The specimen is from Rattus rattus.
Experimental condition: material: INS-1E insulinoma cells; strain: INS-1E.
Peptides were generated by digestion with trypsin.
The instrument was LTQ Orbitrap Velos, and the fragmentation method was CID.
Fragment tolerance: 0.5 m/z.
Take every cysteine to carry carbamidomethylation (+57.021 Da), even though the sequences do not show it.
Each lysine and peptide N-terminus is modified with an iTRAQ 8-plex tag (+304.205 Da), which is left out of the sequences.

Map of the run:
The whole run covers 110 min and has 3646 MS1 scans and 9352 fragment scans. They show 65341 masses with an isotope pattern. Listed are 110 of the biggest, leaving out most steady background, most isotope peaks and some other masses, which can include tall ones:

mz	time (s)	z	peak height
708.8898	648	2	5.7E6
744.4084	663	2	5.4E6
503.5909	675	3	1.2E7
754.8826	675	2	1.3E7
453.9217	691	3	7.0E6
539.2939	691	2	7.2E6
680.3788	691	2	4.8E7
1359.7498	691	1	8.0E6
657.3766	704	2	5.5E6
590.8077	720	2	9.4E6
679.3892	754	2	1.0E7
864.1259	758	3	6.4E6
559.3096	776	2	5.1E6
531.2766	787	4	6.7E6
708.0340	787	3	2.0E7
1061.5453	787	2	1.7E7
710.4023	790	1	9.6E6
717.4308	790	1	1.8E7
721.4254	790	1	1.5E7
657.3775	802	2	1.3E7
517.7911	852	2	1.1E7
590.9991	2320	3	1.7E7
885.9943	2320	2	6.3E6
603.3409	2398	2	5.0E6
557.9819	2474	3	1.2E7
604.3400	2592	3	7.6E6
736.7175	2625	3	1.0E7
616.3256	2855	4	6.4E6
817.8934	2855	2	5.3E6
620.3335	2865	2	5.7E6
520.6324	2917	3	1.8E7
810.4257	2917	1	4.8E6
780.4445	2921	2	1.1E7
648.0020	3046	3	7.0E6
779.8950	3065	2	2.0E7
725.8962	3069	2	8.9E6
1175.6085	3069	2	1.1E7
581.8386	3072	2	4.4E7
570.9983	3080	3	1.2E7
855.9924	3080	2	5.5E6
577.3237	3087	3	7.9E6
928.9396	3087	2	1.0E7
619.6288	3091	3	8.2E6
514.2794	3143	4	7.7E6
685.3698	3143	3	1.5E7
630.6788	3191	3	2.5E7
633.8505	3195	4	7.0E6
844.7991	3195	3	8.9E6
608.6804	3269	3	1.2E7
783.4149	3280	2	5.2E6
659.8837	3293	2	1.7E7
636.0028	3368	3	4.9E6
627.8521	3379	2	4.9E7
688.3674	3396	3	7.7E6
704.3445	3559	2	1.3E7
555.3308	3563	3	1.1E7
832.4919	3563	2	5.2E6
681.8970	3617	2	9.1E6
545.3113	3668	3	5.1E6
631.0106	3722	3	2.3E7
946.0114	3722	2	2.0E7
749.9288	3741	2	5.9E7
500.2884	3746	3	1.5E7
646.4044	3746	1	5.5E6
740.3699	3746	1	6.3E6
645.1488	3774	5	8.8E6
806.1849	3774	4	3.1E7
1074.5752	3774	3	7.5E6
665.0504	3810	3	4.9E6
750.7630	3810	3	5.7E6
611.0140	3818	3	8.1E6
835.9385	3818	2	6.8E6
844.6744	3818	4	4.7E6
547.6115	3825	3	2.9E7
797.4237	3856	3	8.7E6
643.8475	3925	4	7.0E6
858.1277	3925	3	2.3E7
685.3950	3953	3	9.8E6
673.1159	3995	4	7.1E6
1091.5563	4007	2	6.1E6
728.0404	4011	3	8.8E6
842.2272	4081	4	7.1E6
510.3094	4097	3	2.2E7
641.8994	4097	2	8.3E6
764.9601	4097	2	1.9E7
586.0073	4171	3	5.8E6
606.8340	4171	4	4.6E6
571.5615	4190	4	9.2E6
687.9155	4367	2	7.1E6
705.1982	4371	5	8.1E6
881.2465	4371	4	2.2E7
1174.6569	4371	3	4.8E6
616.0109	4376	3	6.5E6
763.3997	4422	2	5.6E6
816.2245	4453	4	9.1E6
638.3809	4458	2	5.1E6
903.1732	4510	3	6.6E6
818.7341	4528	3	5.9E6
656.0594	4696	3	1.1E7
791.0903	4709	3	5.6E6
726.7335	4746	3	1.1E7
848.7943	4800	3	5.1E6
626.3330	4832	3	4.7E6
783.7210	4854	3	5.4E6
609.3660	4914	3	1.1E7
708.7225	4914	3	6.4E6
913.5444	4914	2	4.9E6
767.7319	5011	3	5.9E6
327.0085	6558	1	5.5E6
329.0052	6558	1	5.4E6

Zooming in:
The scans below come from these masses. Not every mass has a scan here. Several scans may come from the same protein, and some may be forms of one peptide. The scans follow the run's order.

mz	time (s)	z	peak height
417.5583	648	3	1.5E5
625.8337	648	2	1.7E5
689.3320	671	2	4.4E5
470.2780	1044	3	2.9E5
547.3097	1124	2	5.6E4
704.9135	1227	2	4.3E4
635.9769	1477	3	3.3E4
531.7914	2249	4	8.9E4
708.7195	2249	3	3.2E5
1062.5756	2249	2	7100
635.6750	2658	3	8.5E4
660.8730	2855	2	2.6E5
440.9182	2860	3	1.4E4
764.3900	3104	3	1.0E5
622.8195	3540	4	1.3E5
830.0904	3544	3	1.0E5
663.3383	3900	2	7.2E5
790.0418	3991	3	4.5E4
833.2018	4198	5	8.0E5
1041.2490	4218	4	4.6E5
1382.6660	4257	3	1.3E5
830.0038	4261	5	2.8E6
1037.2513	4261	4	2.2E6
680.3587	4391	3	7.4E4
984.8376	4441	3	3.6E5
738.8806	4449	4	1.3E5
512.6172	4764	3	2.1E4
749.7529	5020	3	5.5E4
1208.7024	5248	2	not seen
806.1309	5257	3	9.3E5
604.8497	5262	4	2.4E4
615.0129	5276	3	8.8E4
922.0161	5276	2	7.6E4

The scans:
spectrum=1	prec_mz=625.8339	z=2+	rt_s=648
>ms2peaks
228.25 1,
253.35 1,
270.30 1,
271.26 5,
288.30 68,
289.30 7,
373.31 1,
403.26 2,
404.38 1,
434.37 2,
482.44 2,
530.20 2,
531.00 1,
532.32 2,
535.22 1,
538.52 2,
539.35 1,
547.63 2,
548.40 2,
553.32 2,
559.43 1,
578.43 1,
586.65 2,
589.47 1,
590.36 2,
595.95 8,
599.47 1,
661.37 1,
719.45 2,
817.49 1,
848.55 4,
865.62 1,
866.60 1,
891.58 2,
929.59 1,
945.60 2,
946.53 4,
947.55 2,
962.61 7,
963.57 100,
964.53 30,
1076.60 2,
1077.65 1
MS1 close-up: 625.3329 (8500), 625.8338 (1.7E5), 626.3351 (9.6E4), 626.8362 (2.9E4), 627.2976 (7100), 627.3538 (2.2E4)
Identified fragments:
271.26 y2-17
288.30 y2
403.26 y3
434.37 b1
482.44 b5^2
848.55 b4
945.60 b5-18
946.53 b5-17
947.55 b5-17 13C
963.57 b5
964.53 b5 13C
Candidates, best first: {"EREEDLR": "very high, 99%"}

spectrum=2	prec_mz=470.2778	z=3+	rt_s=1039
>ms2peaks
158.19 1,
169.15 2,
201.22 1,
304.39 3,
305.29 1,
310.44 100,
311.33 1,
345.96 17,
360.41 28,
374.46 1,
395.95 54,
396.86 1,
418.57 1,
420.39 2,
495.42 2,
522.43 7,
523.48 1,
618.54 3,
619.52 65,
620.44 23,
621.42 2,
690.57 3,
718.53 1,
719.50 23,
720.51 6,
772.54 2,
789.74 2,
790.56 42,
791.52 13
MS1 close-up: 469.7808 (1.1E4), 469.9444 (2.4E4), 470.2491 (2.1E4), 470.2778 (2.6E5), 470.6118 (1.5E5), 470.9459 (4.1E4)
Identified fragments:
310.44 y3^2
345.96 y4^2
360.41 b4^2
522.43 y2
523.48 y2 13C
619.52 y3
690.57 y4
719.50 b4
720.51 b4 13C
789.74 y5
790.56 b5
791.52 b5 13C
Candidates, best first: {"ADEVAPAK": "very high, 99%"}

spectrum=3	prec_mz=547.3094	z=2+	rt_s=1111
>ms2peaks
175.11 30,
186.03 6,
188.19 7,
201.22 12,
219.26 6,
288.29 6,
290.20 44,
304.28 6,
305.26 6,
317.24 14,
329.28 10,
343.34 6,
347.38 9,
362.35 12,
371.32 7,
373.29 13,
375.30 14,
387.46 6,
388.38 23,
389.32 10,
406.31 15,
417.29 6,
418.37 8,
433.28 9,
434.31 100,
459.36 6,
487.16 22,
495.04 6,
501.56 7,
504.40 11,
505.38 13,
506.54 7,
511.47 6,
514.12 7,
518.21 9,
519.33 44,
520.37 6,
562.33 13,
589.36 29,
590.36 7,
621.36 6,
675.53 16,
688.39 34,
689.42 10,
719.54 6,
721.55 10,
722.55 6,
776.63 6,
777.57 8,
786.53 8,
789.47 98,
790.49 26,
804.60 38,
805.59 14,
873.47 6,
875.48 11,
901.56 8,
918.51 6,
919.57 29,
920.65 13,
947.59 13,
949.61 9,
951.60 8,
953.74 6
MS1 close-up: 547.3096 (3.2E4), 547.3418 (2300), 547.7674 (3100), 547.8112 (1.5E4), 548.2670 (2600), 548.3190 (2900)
Identified fragments:
175.11 y1
290.20 y2
406.31 b1
505.38 b2
562.33 b3
589.36 y5
590.36 y5 13C
675.53 b4
688.39 y6
689.42 y6 13C
786.53 b5-18
804.60 b5
805.59 b5 13C
901.56 b6-18
919.57 b6
920.65 b6 13C
Candidates, best first: {"TVGLEDR": "high, 95%"}

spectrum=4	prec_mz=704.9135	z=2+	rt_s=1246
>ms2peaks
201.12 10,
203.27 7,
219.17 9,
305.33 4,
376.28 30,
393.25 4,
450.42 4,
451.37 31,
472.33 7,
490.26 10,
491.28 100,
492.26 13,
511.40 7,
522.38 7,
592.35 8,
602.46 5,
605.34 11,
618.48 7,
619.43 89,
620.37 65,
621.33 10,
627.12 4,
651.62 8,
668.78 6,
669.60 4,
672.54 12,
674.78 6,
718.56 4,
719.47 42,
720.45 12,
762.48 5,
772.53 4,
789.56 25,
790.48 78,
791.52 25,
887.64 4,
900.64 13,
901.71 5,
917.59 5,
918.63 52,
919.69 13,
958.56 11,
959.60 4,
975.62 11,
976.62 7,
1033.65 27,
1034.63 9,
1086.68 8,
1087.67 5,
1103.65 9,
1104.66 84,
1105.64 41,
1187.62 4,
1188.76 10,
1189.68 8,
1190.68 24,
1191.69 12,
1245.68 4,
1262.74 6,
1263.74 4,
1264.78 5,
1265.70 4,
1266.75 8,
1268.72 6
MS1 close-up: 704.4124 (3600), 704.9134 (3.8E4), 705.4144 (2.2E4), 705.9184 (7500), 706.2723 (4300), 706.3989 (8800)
Same neutral mass as scan 2, at another charge, but 3 min later. The peaks in common include that scan's b4, b5, y2, y3 and y5.
Identified fragments:
376.28 b1
451.37 y1
491.28 b2
492.26 b2 13C
522.38 y2
592.35 a3
619.43 y3
719.47 b4
720.45 b4 13C
762.48 a5
789.56 y5
790.48 b5
791.52 b5 13C
887.64 b6
900.64 y6-18
901.71 y6-18 13C
918.63 y6
919.69 y6 13C
958.56 b7
959.60 b7 13C
1033.65 y7
1034.63 y7 13C
Candidates, best first: {"ADEVAPAK": "very high, 99%"}

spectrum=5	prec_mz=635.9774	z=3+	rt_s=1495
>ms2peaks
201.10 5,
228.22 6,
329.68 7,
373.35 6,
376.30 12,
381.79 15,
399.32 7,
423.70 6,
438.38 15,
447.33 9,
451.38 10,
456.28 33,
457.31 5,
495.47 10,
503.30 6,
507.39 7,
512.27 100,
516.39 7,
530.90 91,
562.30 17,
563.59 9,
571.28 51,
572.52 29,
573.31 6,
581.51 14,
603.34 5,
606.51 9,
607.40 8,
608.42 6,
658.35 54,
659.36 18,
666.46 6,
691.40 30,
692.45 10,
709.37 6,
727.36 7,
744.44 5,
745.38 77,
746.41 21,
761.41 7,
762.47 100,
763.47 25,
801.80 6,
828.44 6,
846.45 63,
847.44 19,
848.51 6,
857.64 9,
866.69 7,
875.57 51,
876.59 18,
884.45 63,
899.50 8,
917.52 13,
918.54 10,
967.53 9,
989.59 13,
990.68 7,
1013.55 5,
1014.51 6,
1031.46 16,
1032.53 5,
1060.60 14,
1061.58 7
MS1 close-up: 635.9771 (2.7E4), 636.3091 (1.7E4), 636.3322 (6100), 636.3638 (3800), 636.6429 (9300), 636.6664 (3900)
Identified fragments:
329.68 y6^2
373.35 y7^2
376.30 b1
381.79 b5^2
399.32 y3
423.70 y8^2
438.38 b6^2 or y4-18
447.33 b2
456.28 y4
457.31 y4 13C
495.47 b7^2
507.39 y10-18^2
516.39 y10^2
530.90 b8^2
562.30 b3
571.28 y5
581.51 b9^2
658.35 y6
659.36 y6 13C
691.40 b4
692.45 b4 13C
727.36 y7-18
744.44 b5-18
745.38 y7
746.41 y7 13C
762.47 b5
763.47 b5 13C
828.44 y8-18
846.45 y8
847.44 y8 13C
866.69 b15^2
875.57 b6
876.59 b6 13C
899.50 y9-18
917.52 y9
918.54 y9 13C
989.59 b7
990.68 b7 13C
1014.51 y10-17
1031.46 y10
1032.53 y10 13C
1060.60 b8
1061.58 b8 13C
Candidates, best first: {"AADEALNATSSN(+0.98)GSHR": "high, 95%"}

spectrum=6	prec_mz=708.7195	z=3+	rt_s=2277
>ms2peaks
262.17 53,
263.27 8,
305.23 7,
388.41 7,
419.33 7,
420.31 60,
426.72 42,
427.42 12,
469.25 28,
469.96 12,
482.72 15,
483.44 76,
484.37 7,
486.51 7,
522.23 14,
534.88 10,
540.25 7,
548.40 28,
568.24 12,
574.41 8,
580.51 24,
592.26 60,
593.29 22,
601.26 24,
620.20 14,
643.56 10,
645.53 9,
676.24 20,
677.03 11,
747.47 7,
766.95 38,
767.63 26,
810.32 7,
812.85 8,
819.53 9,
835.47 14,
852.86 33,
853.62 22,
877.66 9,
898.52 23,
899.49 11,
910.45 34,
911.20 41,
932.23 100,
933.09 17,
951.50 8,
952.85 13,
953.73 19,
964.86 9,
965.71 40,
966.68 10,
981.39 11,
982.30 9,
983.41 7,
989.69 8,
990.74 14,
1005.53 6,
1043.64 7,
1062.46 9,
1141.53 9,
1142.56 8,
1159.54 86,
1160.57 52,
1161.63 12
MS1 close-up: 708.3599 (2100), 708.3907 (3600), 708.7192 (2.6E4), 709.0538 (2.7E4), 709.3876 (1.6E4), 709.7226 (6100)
Identified fragments:
262.17 y2
420.31 b1
426.72 b2^2
483.44 b3^2
574.41 y5-18
580.51 y11^2
592.26 y5
593.29 y5 13C
645.53 b7^2
766.95 b9^2
835.47 y7
852.86 y13^2
932.23 b12^2
965.71 b3
966.68 b3 13C
1005.53 y9
1062.46 y10
1141.53 y11-18
1142.56 y11-18 13C
1159.54 y11
1160.57 y11 13C
Candidates, best first: {"DKIPGGLQDSQDSR": "very high, 99%"}

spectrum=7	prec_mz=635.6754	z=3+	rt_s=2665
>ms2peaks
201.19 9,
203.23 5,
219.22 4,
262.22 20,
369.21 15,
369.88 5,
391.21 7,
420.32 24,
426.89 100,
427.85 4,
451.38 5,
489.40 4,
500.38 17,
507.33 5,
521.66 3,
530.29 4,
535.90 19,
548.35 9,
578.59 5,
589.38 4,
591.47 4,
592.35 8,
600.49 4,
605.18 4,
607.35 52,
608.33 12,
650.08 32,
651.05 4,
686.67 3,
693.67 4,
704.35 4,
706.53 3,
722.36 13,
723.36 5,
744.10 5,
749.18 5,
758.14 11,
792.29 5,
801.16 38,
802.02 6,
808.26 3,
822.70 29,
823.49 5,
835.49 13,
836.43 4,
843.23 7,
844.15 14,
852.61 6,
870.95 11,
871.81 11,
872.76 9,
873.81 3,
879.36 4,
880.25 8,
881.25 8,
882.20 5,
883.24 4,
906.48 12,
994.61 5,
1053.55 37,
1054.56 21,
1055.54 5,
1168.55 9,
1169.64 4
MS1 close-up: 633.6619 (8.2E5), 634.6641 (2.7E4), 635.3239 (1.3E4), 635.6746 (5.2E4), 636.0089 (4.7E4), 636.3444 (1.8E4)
Identified fragments:
262.22 y2
369.21 b1^2
391.21 y3
426.89 b2^2
500.38 b3^2
535.90 b4^2
592.35 b5^2
607.35 y5
608.33 y5 13C
650.08 b6^2
693.67 b7^2
704.35 y6-18
722.36 y6
723.36 y6 13C
758.14 b8^2
822.70 b9^2
835.49 y7
836.43 y7 13C
852.61 b2
906.48 y8
1053.55 y9
1054.56 y9 13C
1168.55 y10
1169.64 y10 13C
Candidates, best first: {"KDFALDSEESR": "very high, 99%"}

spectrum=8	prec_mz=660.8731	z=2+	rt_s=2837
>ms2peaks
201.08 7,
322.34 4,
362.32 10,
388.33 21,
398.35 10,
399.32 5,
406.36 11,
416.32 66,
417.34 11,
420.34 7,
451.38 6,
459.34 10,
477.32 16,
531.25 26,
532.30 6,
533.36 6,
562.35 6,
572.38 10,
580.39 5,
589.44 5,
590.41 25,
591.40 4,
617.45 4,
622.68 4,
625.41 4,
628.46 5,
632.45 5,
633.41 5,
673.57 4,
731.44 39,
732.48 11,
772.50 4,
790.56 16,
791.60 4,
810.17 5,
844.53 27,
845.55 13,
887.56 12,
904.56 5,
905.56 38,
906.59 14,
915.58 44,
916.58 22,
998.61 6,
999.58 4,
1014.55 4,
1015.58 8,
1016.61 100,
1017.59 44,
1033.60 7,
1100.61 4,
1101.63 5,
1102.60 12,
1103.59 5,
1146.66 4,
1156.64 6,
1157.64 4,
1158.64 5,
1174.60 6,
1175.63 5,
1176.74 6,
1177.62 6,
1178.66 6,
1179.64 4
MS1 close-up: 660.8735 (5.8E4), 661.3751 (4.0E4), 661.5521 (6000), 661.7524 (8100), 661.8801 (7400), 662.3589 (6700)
Identified fragments:
398.35 y3-18
406.36 b1
416.32 y3
417.34 y3 13C
459.34 b2-18
477.32 b2
531.25 y4
532.30 y4 13C
572.38 b3-18
590.41 b3
591.40 b3 13C
731.44 y6
732.48 y6 13C
772.50 b5-18
790.56 b5
791.60 b5 13C
844.53 y7
845.55 y7 13C
887.56 b6-18
905.56 b6
906.59 b6 13C
915.58 y8
916.58 y8 13C
1015.58 b7-18
1016.61 b7-17
1017.59 b7-17 13C
1033.60 b7
1146.66 b8
Candidates, best first: {"TALAEDQLR": "very high, 99%"}

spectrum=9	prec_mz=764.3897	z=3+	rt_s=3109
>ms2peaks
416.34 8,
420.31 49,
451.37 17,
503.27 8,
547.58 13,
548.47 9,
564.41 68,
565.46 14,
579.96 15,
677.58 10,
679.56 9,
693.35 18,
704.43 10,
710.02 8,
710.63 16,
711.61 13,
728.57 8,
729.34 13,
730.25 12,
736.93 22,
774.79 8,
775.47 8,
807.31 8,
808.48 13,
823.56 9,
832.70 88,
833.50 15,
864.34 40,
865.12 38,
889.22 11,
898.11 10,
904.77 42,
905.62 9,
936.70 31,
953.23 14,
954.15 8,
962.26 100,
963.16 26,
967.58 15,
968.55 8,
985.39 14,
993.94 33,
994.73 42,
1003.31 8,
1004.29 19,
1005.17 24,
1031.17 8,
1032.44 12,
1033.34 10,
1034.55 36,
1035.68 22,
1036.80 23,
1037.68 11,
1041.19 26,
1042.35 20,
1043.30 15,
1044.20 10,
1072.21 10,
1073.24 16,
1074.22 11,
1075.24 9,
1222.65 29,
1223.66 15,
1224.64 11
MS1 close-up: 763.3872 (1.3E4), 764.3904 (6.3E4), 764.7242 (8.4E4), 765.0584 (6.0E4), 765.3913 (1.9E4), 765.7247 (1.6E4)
Identified fragments:
420.31 b1
451.37 y1
564.41 y2
565.46 y2 13C
579.96 b7^2
679.56 y3
807.31 b11^2
808.48 y4
864.34 b12^2
936.70 y13^2
1034.55 y6
1035.68 y6 13C
Candidates, best first: {"DM(+15.99)FCAGRVPEEDLK": "very high, 99%"}

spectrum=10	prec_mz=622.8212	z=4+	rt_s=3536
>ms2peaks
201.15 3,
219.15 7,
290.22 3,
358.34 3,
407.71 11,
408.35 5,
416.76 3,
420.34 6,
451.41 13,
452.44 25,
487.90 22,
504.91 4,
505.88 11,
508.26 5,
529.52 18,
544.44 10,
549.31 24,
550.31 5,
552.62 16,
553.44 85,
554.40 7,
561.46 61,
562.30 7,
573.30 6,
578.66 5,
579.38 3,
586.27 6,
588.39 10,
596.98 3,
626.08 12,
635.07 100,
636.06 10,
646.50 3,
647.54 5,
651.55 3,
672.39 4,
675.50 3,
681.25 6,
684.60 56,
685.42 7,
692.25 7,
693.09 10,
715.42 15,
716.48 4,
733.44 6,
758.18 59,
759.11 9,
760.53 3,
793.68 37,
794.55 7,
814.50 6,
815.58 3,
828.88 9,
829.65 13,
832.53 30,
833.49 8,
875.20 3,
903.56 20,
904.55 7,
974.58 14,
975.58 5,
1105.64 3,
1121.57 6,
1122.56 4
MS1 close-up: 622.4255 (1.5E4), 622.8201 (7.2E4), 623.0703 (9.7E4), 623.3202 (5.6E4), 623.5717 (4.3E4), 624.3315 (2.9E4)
Identified fragments:
420.34 b1
451.41 y1
452.44 b6^2
487.90 b7^2
505.88 y10^3
529.52 y11^3
549.31 b2
550.31 b2 13C
553.44 y7^2 or y12^3
561.46 b8^2
588.39 y2
626.08 y8-18^2
635.07 y8^2
646.50 b3
684.60 y9^2
715.42 b4-18
716.48 b4-18 13C
733.44 b4
758.18 y10^2
760.53 y4
793.68 y11^2
828.88 y12^2
832.53 b5
833.49 b5 13C
903.56 b6
904.55 b6 13C
974.58 b7
975.58 b7 13C
1105.64 y7
1121.57 b8
1122.56 b8 13C
Candidates, best first: {"DEPSVAAM(+15.99)VYPFTGDHK": "very high, 99%"}

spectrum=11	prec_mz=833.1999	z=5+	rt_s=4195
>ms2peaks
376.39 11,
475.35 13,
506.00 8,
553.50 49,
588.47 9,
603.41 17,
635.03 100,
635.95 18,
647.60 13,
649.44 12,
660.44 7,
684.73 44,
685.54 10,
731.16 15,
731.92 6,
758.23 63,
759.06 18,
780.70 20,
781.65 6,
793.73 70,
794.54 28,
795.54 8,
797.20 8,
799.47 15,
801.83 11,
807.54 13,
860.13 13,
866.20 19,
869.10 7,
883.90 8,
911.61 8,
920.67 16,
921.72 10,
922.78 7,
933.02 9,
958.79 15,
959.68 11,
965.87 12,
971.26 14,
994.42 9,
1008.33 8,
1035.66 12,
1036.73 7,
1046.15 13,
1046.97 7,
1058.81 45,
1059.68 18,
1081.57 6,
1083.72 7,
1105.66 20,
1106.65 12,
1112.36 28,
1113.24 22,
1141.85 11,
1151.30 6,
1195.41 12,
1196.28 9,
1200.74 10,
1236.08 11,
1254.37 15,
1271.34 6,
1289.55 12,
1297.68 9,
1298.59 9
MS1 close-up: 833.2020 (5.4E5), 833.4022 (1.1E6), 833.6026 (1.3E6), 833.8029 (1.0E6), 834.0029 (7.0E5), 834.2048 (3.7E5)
Compared with scan 10, the neutral mass is about 1673.71 Da heavier. The peaks in common include scan 10's y2, y7, y8^2 and y9^2.
Identified fragments:
376.39 b1
475.35 b2
553.50 y7^2
588.47 y2
603.41 b3
635.03 y8^2
660.44 b4
684.73 y9^2
807.54 b5
920.67 b6
921.72 b6 13C
994.42 y23^3
1035.66 b7
1036.73 b7 13C
1081.57 y25^3
1105.66 y7
1106.65 y7 13C
1297.68 b9
1298.59 b9 13C
Candidates, best first: {"AVQGM(+15.99)LDFDYVCSRDEPSVAAM(+31.99)VYPFTGDHK": "moderate, 80%"}

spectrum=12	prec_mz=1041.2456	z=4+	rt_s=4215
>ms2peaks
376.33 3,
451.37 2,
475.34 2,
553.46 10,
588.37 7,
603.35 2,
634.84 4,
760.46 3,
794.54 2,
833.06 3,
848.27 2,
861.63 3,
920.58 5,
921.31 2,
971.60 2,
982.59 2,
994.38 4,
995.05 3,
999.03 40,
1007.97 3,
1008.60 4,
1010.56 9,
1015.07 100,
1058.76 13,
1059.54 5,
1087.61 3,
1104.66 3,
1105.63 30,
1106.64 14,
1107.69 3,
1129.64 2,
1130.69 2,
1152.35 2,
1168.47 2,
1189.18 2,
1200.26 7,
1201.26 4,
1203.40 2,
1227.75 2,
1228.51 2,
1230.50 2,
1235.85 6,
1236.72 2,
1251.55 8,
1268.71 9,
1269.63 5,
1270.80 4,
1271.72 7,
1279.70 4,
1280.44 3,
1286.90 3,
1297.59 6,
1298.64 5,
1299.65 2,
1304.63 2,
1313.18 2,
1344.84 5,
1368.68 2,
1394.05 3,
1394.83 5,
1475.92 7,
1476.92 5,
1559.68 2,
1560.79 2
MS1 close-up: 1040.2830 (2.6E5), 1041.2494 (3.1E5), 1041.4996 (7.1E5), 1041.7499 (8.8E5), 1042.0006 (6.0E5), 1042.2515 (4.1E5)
Relative to scan 10, the neutral mass is about 1673.70 Da heavier. The peaks in common include scan 10's y1, y2, y4, y7 and y8^2.
Identified fragments:
376.33 b1
451.37 y1
475.34 b2
553.46 y7^2
588.37 y2
603.35 b3
634.84 y8^2
760.46 y4
861.63 y5
920.58 b6
1008.60 y6
1087.61 y7-18
1105.63 y7
1106.64 y7 13C
1268.71 y8
1269.63 y8 13C
1279.70 b9-18
1297.59 b9
1298.64 b9 13C
1559.68 b11
1560.79 b11 13C
Candidates, best first: {"AVQGM(+15.99)LDFDYVCSRDEPSVAAM(+31.99)VYPFTGDHK": "moderate, 70%"}

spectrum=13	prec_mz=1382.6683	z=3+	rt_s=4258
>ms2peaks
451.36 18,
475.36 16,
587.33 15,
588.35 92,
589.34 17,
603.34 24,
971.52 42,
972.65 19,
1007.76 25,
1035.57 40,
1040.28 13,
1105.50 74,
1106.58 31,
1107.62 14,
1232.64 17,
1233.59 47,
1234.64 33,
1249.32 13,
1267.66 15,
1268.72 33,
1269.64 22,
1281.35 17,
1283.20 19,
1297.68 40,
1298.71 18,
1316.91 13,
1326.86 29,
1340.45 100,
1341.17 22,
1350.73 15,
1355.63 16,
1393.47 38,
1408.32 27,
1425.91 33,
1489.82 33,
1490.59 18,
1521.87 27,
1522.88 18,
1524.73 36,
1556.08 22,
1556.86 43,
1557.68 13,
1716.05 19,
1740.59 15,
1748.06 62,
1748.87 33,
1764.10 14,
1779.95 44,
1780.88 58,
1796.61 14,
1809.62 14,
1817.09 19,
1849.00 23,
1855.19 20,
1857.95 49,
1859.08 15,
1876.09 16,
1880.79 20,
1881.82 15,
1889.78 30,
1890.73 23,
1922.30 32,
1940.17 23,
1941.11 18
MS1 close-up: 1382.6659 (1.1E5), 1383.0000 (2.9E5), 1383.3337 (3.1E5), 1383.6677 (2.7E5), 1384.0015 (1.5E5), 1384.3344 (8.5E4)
Against scan 10, the neutral mass is about 1657.73 Da heavier. The peaks in common include that scan's y1, y2 and y7. Moved by the same mass, divided by the ion's charge: that scan's b6^2 to 1281.35 (b20^2 here), b7^2 to 1316.91 (b21^2 here).
Identified fragments:
451.36 y1
475.36 b2
588.35 y2
589.34 y2 13C
603.34 b3
1035.57 b7
1105.50 y7
1106.58 y7 13C
1232.64 b30^3
1268.72 y8
1269.64 y8 13C
1281.35 b20^2
1297.68 b9
1298.71 b9 13C
1316.91 b21^2
1350.73 y9-17
1556.08 y24^2
1779.95 b29^2
Candidates, best first: {"AVQGM(+15.99)LDFDYVCSRDEPSVAAM(+15.99)VYPFTGDHK": "high, 90%"}

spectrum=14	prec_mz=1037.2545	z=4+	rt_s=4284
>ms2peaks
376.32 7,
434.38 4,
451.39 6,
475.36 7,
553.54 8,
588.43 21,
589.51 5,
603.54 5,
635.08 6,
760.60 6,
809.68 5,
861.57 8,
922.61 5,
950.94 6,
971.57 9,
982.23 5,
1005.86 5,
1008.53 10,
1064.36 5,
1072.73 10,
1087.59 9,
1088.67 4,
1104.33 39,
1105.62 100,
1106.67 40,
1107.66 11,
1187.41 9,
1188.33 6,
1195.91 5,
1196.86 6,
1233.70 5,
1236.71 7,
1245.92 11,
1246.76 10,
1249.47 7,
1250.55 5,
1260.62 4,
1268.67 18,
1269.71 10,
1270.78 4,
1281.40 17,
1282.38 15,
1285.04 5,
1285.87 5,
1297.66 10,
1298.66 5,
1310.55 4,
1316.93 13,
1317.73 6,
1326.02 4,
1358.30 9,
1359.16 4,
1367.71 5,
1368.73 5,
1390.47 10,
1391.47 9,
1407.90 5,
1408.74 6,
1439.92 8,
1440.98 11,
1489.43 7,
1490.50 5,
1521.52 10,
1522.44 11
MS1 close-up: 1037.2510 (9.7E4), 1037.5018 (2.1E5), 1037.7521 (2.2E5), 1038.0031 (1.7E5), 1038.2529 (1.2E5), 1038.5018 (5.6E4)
The same neutral mass as scan 13, at another charge and at about the same time. Recurring here: that scan's b3, b9, b20^2, b21^2, y1, y2, y7 and y8.
Identified fragments:
376.32 b1
434.38 y1-17
451.39 y1
475.36 b2
553.54 y7^2
588.43 y2
589.51 y2 13C
603.54 b3
861.57 y5
1008.53 y6
1087.59 y7-18
1104.33 b16^2
1105.62 y7
1106.67 y7 13C
1187.41 b18-18^2 or b18-17^2
1236.71 b19-18^2
1245.92 b19^2
1268.67 y8
1269.71 y8 13C
1281.40 b20^2
1297.66 b9
1298.66 b9 13C
1316.93 b21^2
1367.71 y9
1368.73 y9 13C
1390.47 b22^2
1439.92 b23^2
1521.52 b24^2
Candidates, best first: {"AVQGM(+15.99)LDFDYVCSRDEPSVAAM(+15.99)VYPFTGDHK": "very high, 99%"}

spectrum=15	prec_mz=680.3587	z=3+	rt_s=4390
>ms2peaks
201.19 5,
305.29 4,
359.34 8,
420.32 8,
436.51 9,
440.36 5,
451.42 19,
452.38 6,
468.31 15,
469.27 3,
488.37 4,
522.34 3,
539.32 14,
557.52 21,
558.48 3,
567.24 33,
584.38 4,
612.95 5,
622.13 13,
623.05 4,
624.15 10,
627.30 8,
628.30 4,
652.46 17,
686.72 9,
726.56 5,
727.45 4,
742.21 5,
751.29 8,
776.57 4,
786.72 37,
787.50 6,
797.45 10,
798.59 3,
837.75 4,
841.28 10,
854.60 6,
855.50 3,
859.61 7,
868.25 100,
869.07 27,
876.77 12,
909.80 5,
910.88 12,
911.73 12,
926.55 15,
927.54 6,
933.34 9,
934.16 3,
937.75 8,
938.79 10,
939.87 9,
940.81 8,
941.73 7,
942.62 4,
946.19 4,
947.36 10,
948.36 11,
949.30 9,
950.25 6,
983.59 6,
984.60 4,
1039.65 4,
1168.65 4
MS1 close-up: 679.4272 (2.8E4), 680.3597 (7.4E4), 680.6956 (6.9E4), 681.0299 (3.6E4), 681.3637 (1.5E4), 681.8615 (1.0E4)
Identified fragments:
359.34 y3
436.51 y7^2
440.36 a1
468.31 b1
469.27 b1 13C
488.37 y4
539.32 b2
557.52 y9^2
622.13 y10^2
686.72 y11^2
726.56 y6-17
751.29 y12^2
776.57 b10^2
786.72 y13^2
797.45 b4
798.59 b4 13C
841.28 b11^2
876.77 b12^2
926.55 b5
927.54 b5 13C
933.34 b13^2
983.59 y8-17
984.60 y8-17 13C
1039.65 b6
1168.65 b7
Candidates, best first: {"YAEEELEQVREALR": "very high, 99%"}

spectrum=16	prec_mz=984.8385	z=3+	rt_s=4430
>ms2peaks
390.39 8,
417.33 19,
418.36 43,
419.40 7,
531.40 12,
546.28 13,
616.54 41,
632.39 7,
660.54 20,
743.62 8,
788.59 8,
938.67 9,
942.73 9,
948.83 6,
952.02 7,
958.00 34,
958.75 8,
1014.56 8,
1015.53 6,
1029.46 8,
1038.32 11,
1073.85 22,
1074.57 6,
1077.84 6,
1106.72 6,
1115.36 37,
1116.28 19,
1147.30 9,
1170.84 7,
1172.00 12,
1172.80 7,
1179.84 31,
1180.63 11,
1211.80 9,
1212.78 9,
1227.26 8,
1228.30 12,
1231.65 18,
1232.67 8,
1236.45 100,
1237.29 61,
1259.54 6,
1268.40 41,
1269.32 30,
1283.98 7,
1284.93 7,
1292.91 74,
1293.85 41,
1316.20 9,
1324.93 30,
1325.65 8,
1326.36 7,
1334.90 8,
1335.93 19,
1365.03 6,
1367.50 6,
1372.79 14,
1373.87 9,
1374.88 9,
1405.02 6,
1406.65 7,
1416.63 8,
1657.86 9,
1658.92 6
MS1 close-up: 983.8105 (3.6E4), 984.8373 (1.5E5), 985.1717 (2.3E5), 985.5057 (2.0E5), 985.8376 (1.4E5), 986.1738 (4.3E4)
Identified fragments:
390.39 a1
417.33 y3
418.36 b1
419.40 b1 13C
531.40 b2
546.28 y4
616.54 y10^2
632.39 a3
660.54 b3
788.59 y6
938.67 y17^2
1014.56 y8-17
1015.53 y8-17 13C
1038.32 y19^2
1073.85 y20^2
1147.30 y21^2
1211.80 y22^2
1231.65 y10
1232.67 y10 13C
1268.40 y23^2
1325.65 b22^2
1406.65 b11
1416.63 y12-17
1657.86 y15-17
1658.92 y15-17 13C
Candidates, best first: {"ILEM(+15.99)AQANSAGISDTVSRLEENQR": "very high, 99%"}

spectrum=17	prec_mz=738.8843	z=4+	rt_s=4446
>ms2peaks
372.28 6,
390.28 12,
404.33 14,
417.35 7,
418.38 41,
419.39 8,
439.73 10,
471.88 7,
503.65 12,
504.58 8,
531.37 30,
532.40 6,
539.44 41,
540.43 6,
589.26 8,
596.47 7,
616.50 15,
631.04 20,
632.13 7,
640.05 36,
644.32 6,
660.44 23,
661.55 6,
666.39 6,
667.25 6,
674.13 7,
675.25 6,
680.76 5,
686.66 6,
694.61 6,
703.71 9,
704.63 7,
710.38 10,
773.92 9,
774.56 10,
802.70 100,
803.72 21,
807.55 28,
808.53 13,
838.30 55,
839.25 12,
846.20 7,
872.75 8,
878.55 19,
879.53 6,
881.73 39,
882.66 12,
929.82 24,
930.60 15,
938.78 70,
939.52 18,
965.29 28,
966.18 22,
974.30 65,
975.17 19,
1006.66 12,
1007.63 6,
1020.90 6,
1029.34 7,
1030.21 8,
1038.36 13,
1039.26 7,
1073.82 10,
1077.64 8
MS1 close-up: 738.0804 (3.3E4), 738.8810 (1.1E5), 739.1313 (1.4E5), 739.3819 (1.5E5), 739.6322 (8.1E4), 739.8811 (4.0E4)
Same neutral mass as scan 16, at another charge and at about the same time. Recurring here: scan 16's b1, b2, b3, y3, y10^2, y17^2, y19^2 and y20^2.
Identified fragments:
390.28 a1
417.35 y3
418.38 b1
419.39 b1 13C
531.37 b2
532.40 b2 13C
539.44 b7^2
616.50 y10^2
640.05 b9^2
660.44 b3
661.55 b3 13C
773.92 y13^2
802.70 y14^2
807.55 b4
808.53 b4 13C
838.30 y15^2
878.55 b5
879.53 b5 13C
881.73 y16^2
938.78 y17^2
974.30 y18^2
1006.66 b6
1007.63 b6 13C
1038.36 y19^2
1073.82 y20^2
1077.64 b7
Candidates, best first: {"ILEM(+15.99)AQANSAGISDTVSRLEENQR": "high, 90%"}

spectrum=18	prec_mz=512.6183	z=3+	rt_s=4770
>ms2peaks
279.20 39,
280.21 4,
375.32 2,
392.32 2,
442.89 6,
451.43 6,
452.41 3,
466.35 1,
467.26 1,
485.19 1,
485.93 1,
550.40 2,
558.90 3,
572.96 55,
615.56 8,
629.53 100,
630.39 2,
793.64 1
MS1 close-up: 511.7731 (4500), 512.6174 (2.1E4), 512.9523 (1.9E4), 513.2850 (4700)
Identified fragments: no ion series assigned
Candidates, best first: no peptide assigned

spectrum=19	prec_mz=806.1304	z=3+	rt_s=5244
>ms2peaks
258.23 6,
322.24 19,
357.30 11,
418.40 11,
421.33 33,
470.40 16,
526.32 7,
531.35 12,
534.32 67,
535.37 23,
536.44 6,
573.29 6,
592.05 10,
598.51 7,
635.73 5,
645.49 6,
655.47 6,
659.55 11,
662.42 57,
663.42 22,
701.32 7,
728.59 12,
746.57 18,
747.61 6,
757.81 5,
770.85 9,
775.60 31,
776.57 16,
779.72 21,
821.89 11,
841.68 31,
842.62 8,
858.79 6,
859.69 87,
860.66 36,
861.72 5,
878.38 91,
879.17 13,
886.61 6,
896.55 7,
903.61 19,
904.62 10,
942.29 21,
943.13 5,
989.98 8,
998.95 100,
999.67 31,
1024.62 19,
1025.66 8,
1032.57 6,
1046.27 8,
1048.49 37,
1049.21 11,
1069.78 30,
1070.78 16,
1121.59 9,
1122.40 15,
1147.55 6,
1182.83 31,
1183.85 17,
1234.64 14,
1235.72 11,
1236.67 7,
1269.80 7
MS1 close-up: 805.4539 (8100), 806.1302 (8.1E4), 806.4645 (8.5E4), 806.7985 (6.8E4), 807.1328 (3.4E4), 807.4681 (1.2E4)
Identified fragments:
322.24 y2
418.40 b1
421.33 y3
531.35 b2
534.32 y4
535.37 y4 13C
592.05 b9^2
635.73 b10^2
645.49 y5-17
659.55 b4
662.42 y5
663.42 y5 13C
728.59 b5-18
746.57 b5
747.61 b5 13C
757.81 b12^2
775.60 y6
776.57 y6 13C
779.72 y13^2
821.89 b13^2
841.68 b6-18
842.62 b6-18 13C
859.69 b6
860.66 b6 13C
878.38 b14^2
886.61 y7-17
903.61 y7
904.62 y7 13C
942.29 b15^2
998.95 b16^2
1032.57 y8
1048.49 b17^2
1069.78 b8
1070.78 b8 13C
1121.59 b18^2
1147.55 y9
1182.83 b9
1183.85 b9 13C
1234.64 y10
1235.72 y10 13C
1269.80 b10
Candidates, best first: {"LLGASLPLLSDEQLQLVM(+15.99)R": "very high, 99%"}

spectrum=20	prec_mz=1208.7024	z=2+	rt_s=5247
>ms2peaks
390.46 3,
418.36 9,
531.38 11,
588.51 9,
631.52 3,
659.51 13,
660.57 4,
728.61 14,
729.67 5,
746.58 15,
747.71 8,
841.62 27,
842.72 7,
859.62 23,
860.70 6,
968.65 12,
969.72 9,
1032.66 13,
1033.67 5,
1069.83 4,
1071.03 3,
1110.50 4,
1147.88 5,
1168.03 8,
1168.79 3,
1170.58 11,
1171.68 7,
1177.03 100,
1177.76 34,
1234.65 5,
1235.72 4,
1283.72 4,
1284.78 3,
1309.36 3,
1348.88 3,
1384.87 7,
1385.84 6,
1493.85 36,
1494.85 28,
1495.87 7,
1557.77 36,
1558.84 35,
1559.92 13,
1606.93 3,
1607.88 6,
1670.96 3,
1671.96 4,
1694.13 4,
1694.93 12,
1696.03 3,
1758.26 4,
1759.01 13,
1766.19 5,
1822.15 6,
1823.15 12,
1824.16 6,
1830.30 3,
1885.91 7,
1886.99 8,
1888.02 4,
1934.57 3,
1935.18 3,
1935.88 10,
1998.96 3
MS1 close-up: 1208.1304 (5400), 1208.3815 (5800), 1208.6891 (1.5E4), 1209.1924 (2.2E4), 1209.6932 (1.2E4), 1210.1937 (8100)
Same neutral mass as scan 19, in a different charge state and at about the same time. Shared peaks include scan 19's b1, b2, b4, b5, b6, b8, y8 and y10.
Identified fragments:
390.46 a1
418.36 b1
531.38 b2
588.51 b3
631.52 a4
659.51 b4
660.57 b4 13C
728.61 b5-18
729.67 b5-18 13C
746.58 b5
747.71 b5 13C
841.62 b6-18
842.72 b6-18 13C
859.62 b6
860.70 b6 13C
1032.66 y8
1033.67 y8 13C
1069.83 b8
1234.65 y10
1235.72 y10 13C
1384.87 b11
1385.84 b11 13C
1557.77 y13
1558.84 y13 13C
1670.96 y14
Candidates, best first: {"LLGASLPLLSDEQLQLVM(+15.99)R": "high, 90%"}

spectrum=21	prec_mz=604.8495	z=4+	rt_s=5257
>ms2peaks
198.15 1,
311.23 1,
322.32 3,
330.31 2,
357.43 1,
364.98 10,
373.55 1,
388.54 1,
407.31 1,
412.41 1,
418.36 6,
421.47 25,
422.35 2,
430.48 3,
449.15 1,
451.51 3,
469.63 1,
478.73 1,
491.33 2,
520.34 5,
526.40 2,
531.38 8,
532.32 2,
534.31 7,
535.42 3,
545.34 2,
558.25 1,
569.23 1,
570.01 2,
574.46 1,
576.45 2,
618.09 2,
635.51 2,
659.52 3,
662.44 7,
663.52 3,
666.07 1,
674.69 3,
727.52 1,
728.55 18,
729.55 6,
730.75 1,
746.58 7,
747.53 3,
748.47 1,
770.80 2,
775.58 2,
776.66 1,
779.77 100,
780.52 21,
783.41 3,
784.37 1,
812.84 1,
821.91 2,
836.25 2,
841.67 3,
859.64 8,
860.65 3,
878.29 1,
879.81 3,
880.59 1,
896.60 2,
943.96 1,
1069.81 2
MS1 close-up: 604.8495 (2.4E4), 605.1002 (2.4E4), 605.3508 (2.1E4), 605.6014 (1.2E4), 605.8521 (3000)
The same neutral mass as scan 19, at another charge and at about the same time. The peaks in common include scan 19's b6, b8, b10^2, y2, y4, y5, y6 and y13^2.
Identified fragments:
322.32 y2
364.98 b5-18^2
418.36 b1
421.47 y3 or b6-18^2
531.38 b2
532.32 b2 13C
534.31 y4
535.42 y4 13C
618.09 y10^2
635.51 b10^2
659.52 b4
662.44 y5
663.52 y5 13C
674.69 y11^2
728.55 b5-18
729.55 b5-18 13C
746.58 b5
747.53 b5 13C
775.58 y6
776.66 y6 13C
779.77 y13^2
836.25 y14^2
841.67 b6-18
859.64 b6
860.65 b6 13C
879.81 y15^2
1069.81 b8
Candidates, best first: {"LLGASLPLLSDEQLQLVM(+15.99)R": "very high, 99%"}

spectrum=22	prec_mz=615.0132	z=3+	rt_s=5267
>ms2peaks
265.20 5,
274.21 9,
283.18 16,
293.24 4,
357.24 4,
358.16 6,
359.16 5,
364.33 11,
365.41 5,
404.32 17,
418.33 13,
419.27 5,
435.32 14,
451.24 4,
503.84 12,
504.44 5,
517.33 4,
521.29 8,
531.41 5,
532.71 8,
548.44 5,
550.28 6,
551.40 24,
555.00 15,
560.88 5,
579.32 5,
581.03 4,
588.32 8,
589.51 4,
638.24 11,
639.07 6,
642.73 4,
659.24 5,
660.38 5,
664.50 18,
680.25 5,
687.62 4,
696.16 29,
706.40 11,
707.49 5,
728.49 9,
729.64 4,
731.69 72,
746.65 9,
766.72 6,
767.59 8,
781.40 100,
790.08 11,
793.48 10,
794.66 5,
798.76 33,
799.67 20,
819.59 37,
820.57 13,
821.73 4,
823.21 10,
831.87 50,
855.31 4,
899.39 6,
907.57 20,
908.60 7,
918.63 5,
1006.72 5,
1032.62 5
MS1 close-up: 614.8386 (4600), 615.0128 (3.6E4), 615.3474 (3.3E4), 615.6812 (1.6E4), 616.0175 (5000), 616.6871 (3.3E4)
Identified fragments:
283.18 b2^2 or y2^2
451.24 y1
551.40 b7-18^2
664.50 b3
706.40 y3-18
907.57 b5
908.60 b5 13C
Candidates, best first: {"M(+15.99)LVRSPDCIK": "high, 85%"}

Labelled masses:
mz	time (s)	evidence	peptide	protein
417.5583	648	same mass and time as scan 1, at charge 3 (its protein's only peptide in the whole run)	EREEDLR	Rraga (or a close relative) (rests on one peptide)
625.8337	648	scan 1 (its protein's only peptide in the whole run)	EREEDLR	Rraga (or a close relative) (rests on one peptide)
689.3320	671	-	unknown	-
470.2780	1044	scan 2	ADEVAPAK	Acly
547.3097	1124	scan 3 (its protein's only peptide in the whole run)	TVGLEDR	Smg6 (rests on one peptide)
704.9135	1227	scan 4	ADEVAPAK	Acly
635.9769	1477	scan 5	AADEALNATSSN(+0.98)GSHR	Stim1
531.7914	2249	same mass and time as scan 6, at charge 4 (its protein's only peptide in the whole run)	DKIPGGLQDSQDSR	Ylpm1 (rests on one peptide)
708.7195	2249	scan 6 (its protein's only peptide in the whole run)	DKIPGGLQDSQDSR	Ylpm1 (rests on one peptide)
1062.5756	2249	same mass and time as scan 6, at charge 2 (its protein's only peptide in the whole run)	DKIPGGLQDSQDSR	Ylpm1 (rests on one peptide)
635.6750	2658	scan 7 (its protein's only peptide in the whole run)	KDFALDSEESR	Cnot1 (rests on one peptide)
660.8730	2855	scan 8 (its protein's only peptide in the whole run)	TALAEDQLR	Gcc1 (rests on one peptide)
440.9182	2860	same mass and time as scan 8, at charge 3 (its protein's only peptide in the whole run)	TALAEDQLR	Gcc1 (rests on one peptide)
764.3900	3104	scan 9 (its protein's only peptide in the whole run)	DM(+15.99)FCAGRVPEEDLK	Cct7 (rests on one peptide)
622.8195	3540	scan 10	DEPSVAAM(+15.99)VYPFTGDHK	Acly
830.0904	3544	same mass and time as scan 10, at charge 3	DEPSVAAM(+15.99)VYPFTGDHK	Acly
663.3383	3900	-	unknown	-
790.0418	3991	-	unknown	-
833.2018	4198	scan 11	AVQGM(+15.99)LDFDYVCSRDEPSVAAM(+31.99)VYPFTGDHK (uncertain)	Acly, if the peptide is right
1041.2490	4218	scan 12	AVQGM(+15.99)LDFDYVCSRDEPSVAAM(+31.99)VYPFTGDHK (uncertain)	Acly, if the peptide is right
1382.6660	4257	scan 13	AVQGM(+15.99)LDFDYVCSRDEPSVAAM(+15.99)VYPFTGDHK	Acly
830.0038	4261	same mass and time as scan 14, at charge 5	AVQGM(+15.99)LDFDYVCSRDEPSVAAM(+15.99)VYPFTGDHK	Acly
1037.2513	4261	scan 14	AVQGM(+15.99)LDFDYVCSRDEPSVAAM(+15.99)VYPFTGDHK	Acly
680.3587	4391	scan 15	YAEEELEQVREALR	Stim1
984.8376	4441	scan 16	ILEM(+15.99)AQANSAGISDTVSRLEENQR	Golga4
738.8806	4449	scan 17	ILEM(+15.99)AQANSAGISDTVSRLEENQR	Golga4
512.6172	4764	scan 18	unknown	-
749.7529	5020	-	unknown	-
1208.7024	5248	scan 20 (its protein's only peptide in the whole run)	LLGASLPLLSDEQLQLVM(+15.99)R	Mybbp1a (rests on one peptide)
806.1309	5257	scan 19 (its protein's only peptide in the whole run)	LLGASLPLLSDEQLQLVM(+15.99)R	Mybbp1a (rests on one peptide)
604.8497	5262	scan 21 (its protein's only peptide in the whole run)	LLGASLPLLSDEQLQLVM(+15.99)R	Mybbp1a (rests on one peptide)
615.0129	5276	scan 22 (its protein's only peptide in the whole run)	M(+15.99)LVRSPDCIK	Nbeal2 (rests on one peptide)
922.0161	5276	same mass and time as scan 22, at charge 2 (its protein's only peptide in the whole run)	M(+15.99)LVRSPDCIK	Nbeal2 (rests on one peptide)

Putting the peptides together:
- Scans 2, 4, 10, 13 and 14: 3 peptides of ATP-citrate synthase (Acly, P16638, Rattus norvegicus). These scans cover residues 460-467 and 507-537 of its 1100 residues. Scans 11 and 12 may belong here too.
- Scans 5 and 15: 2 peptides of Stromal interaction molecule 1 (Stim1, P84903, Rattus norvegicus). These scans cover residues 316-329 and 543-558 of its 685 residues.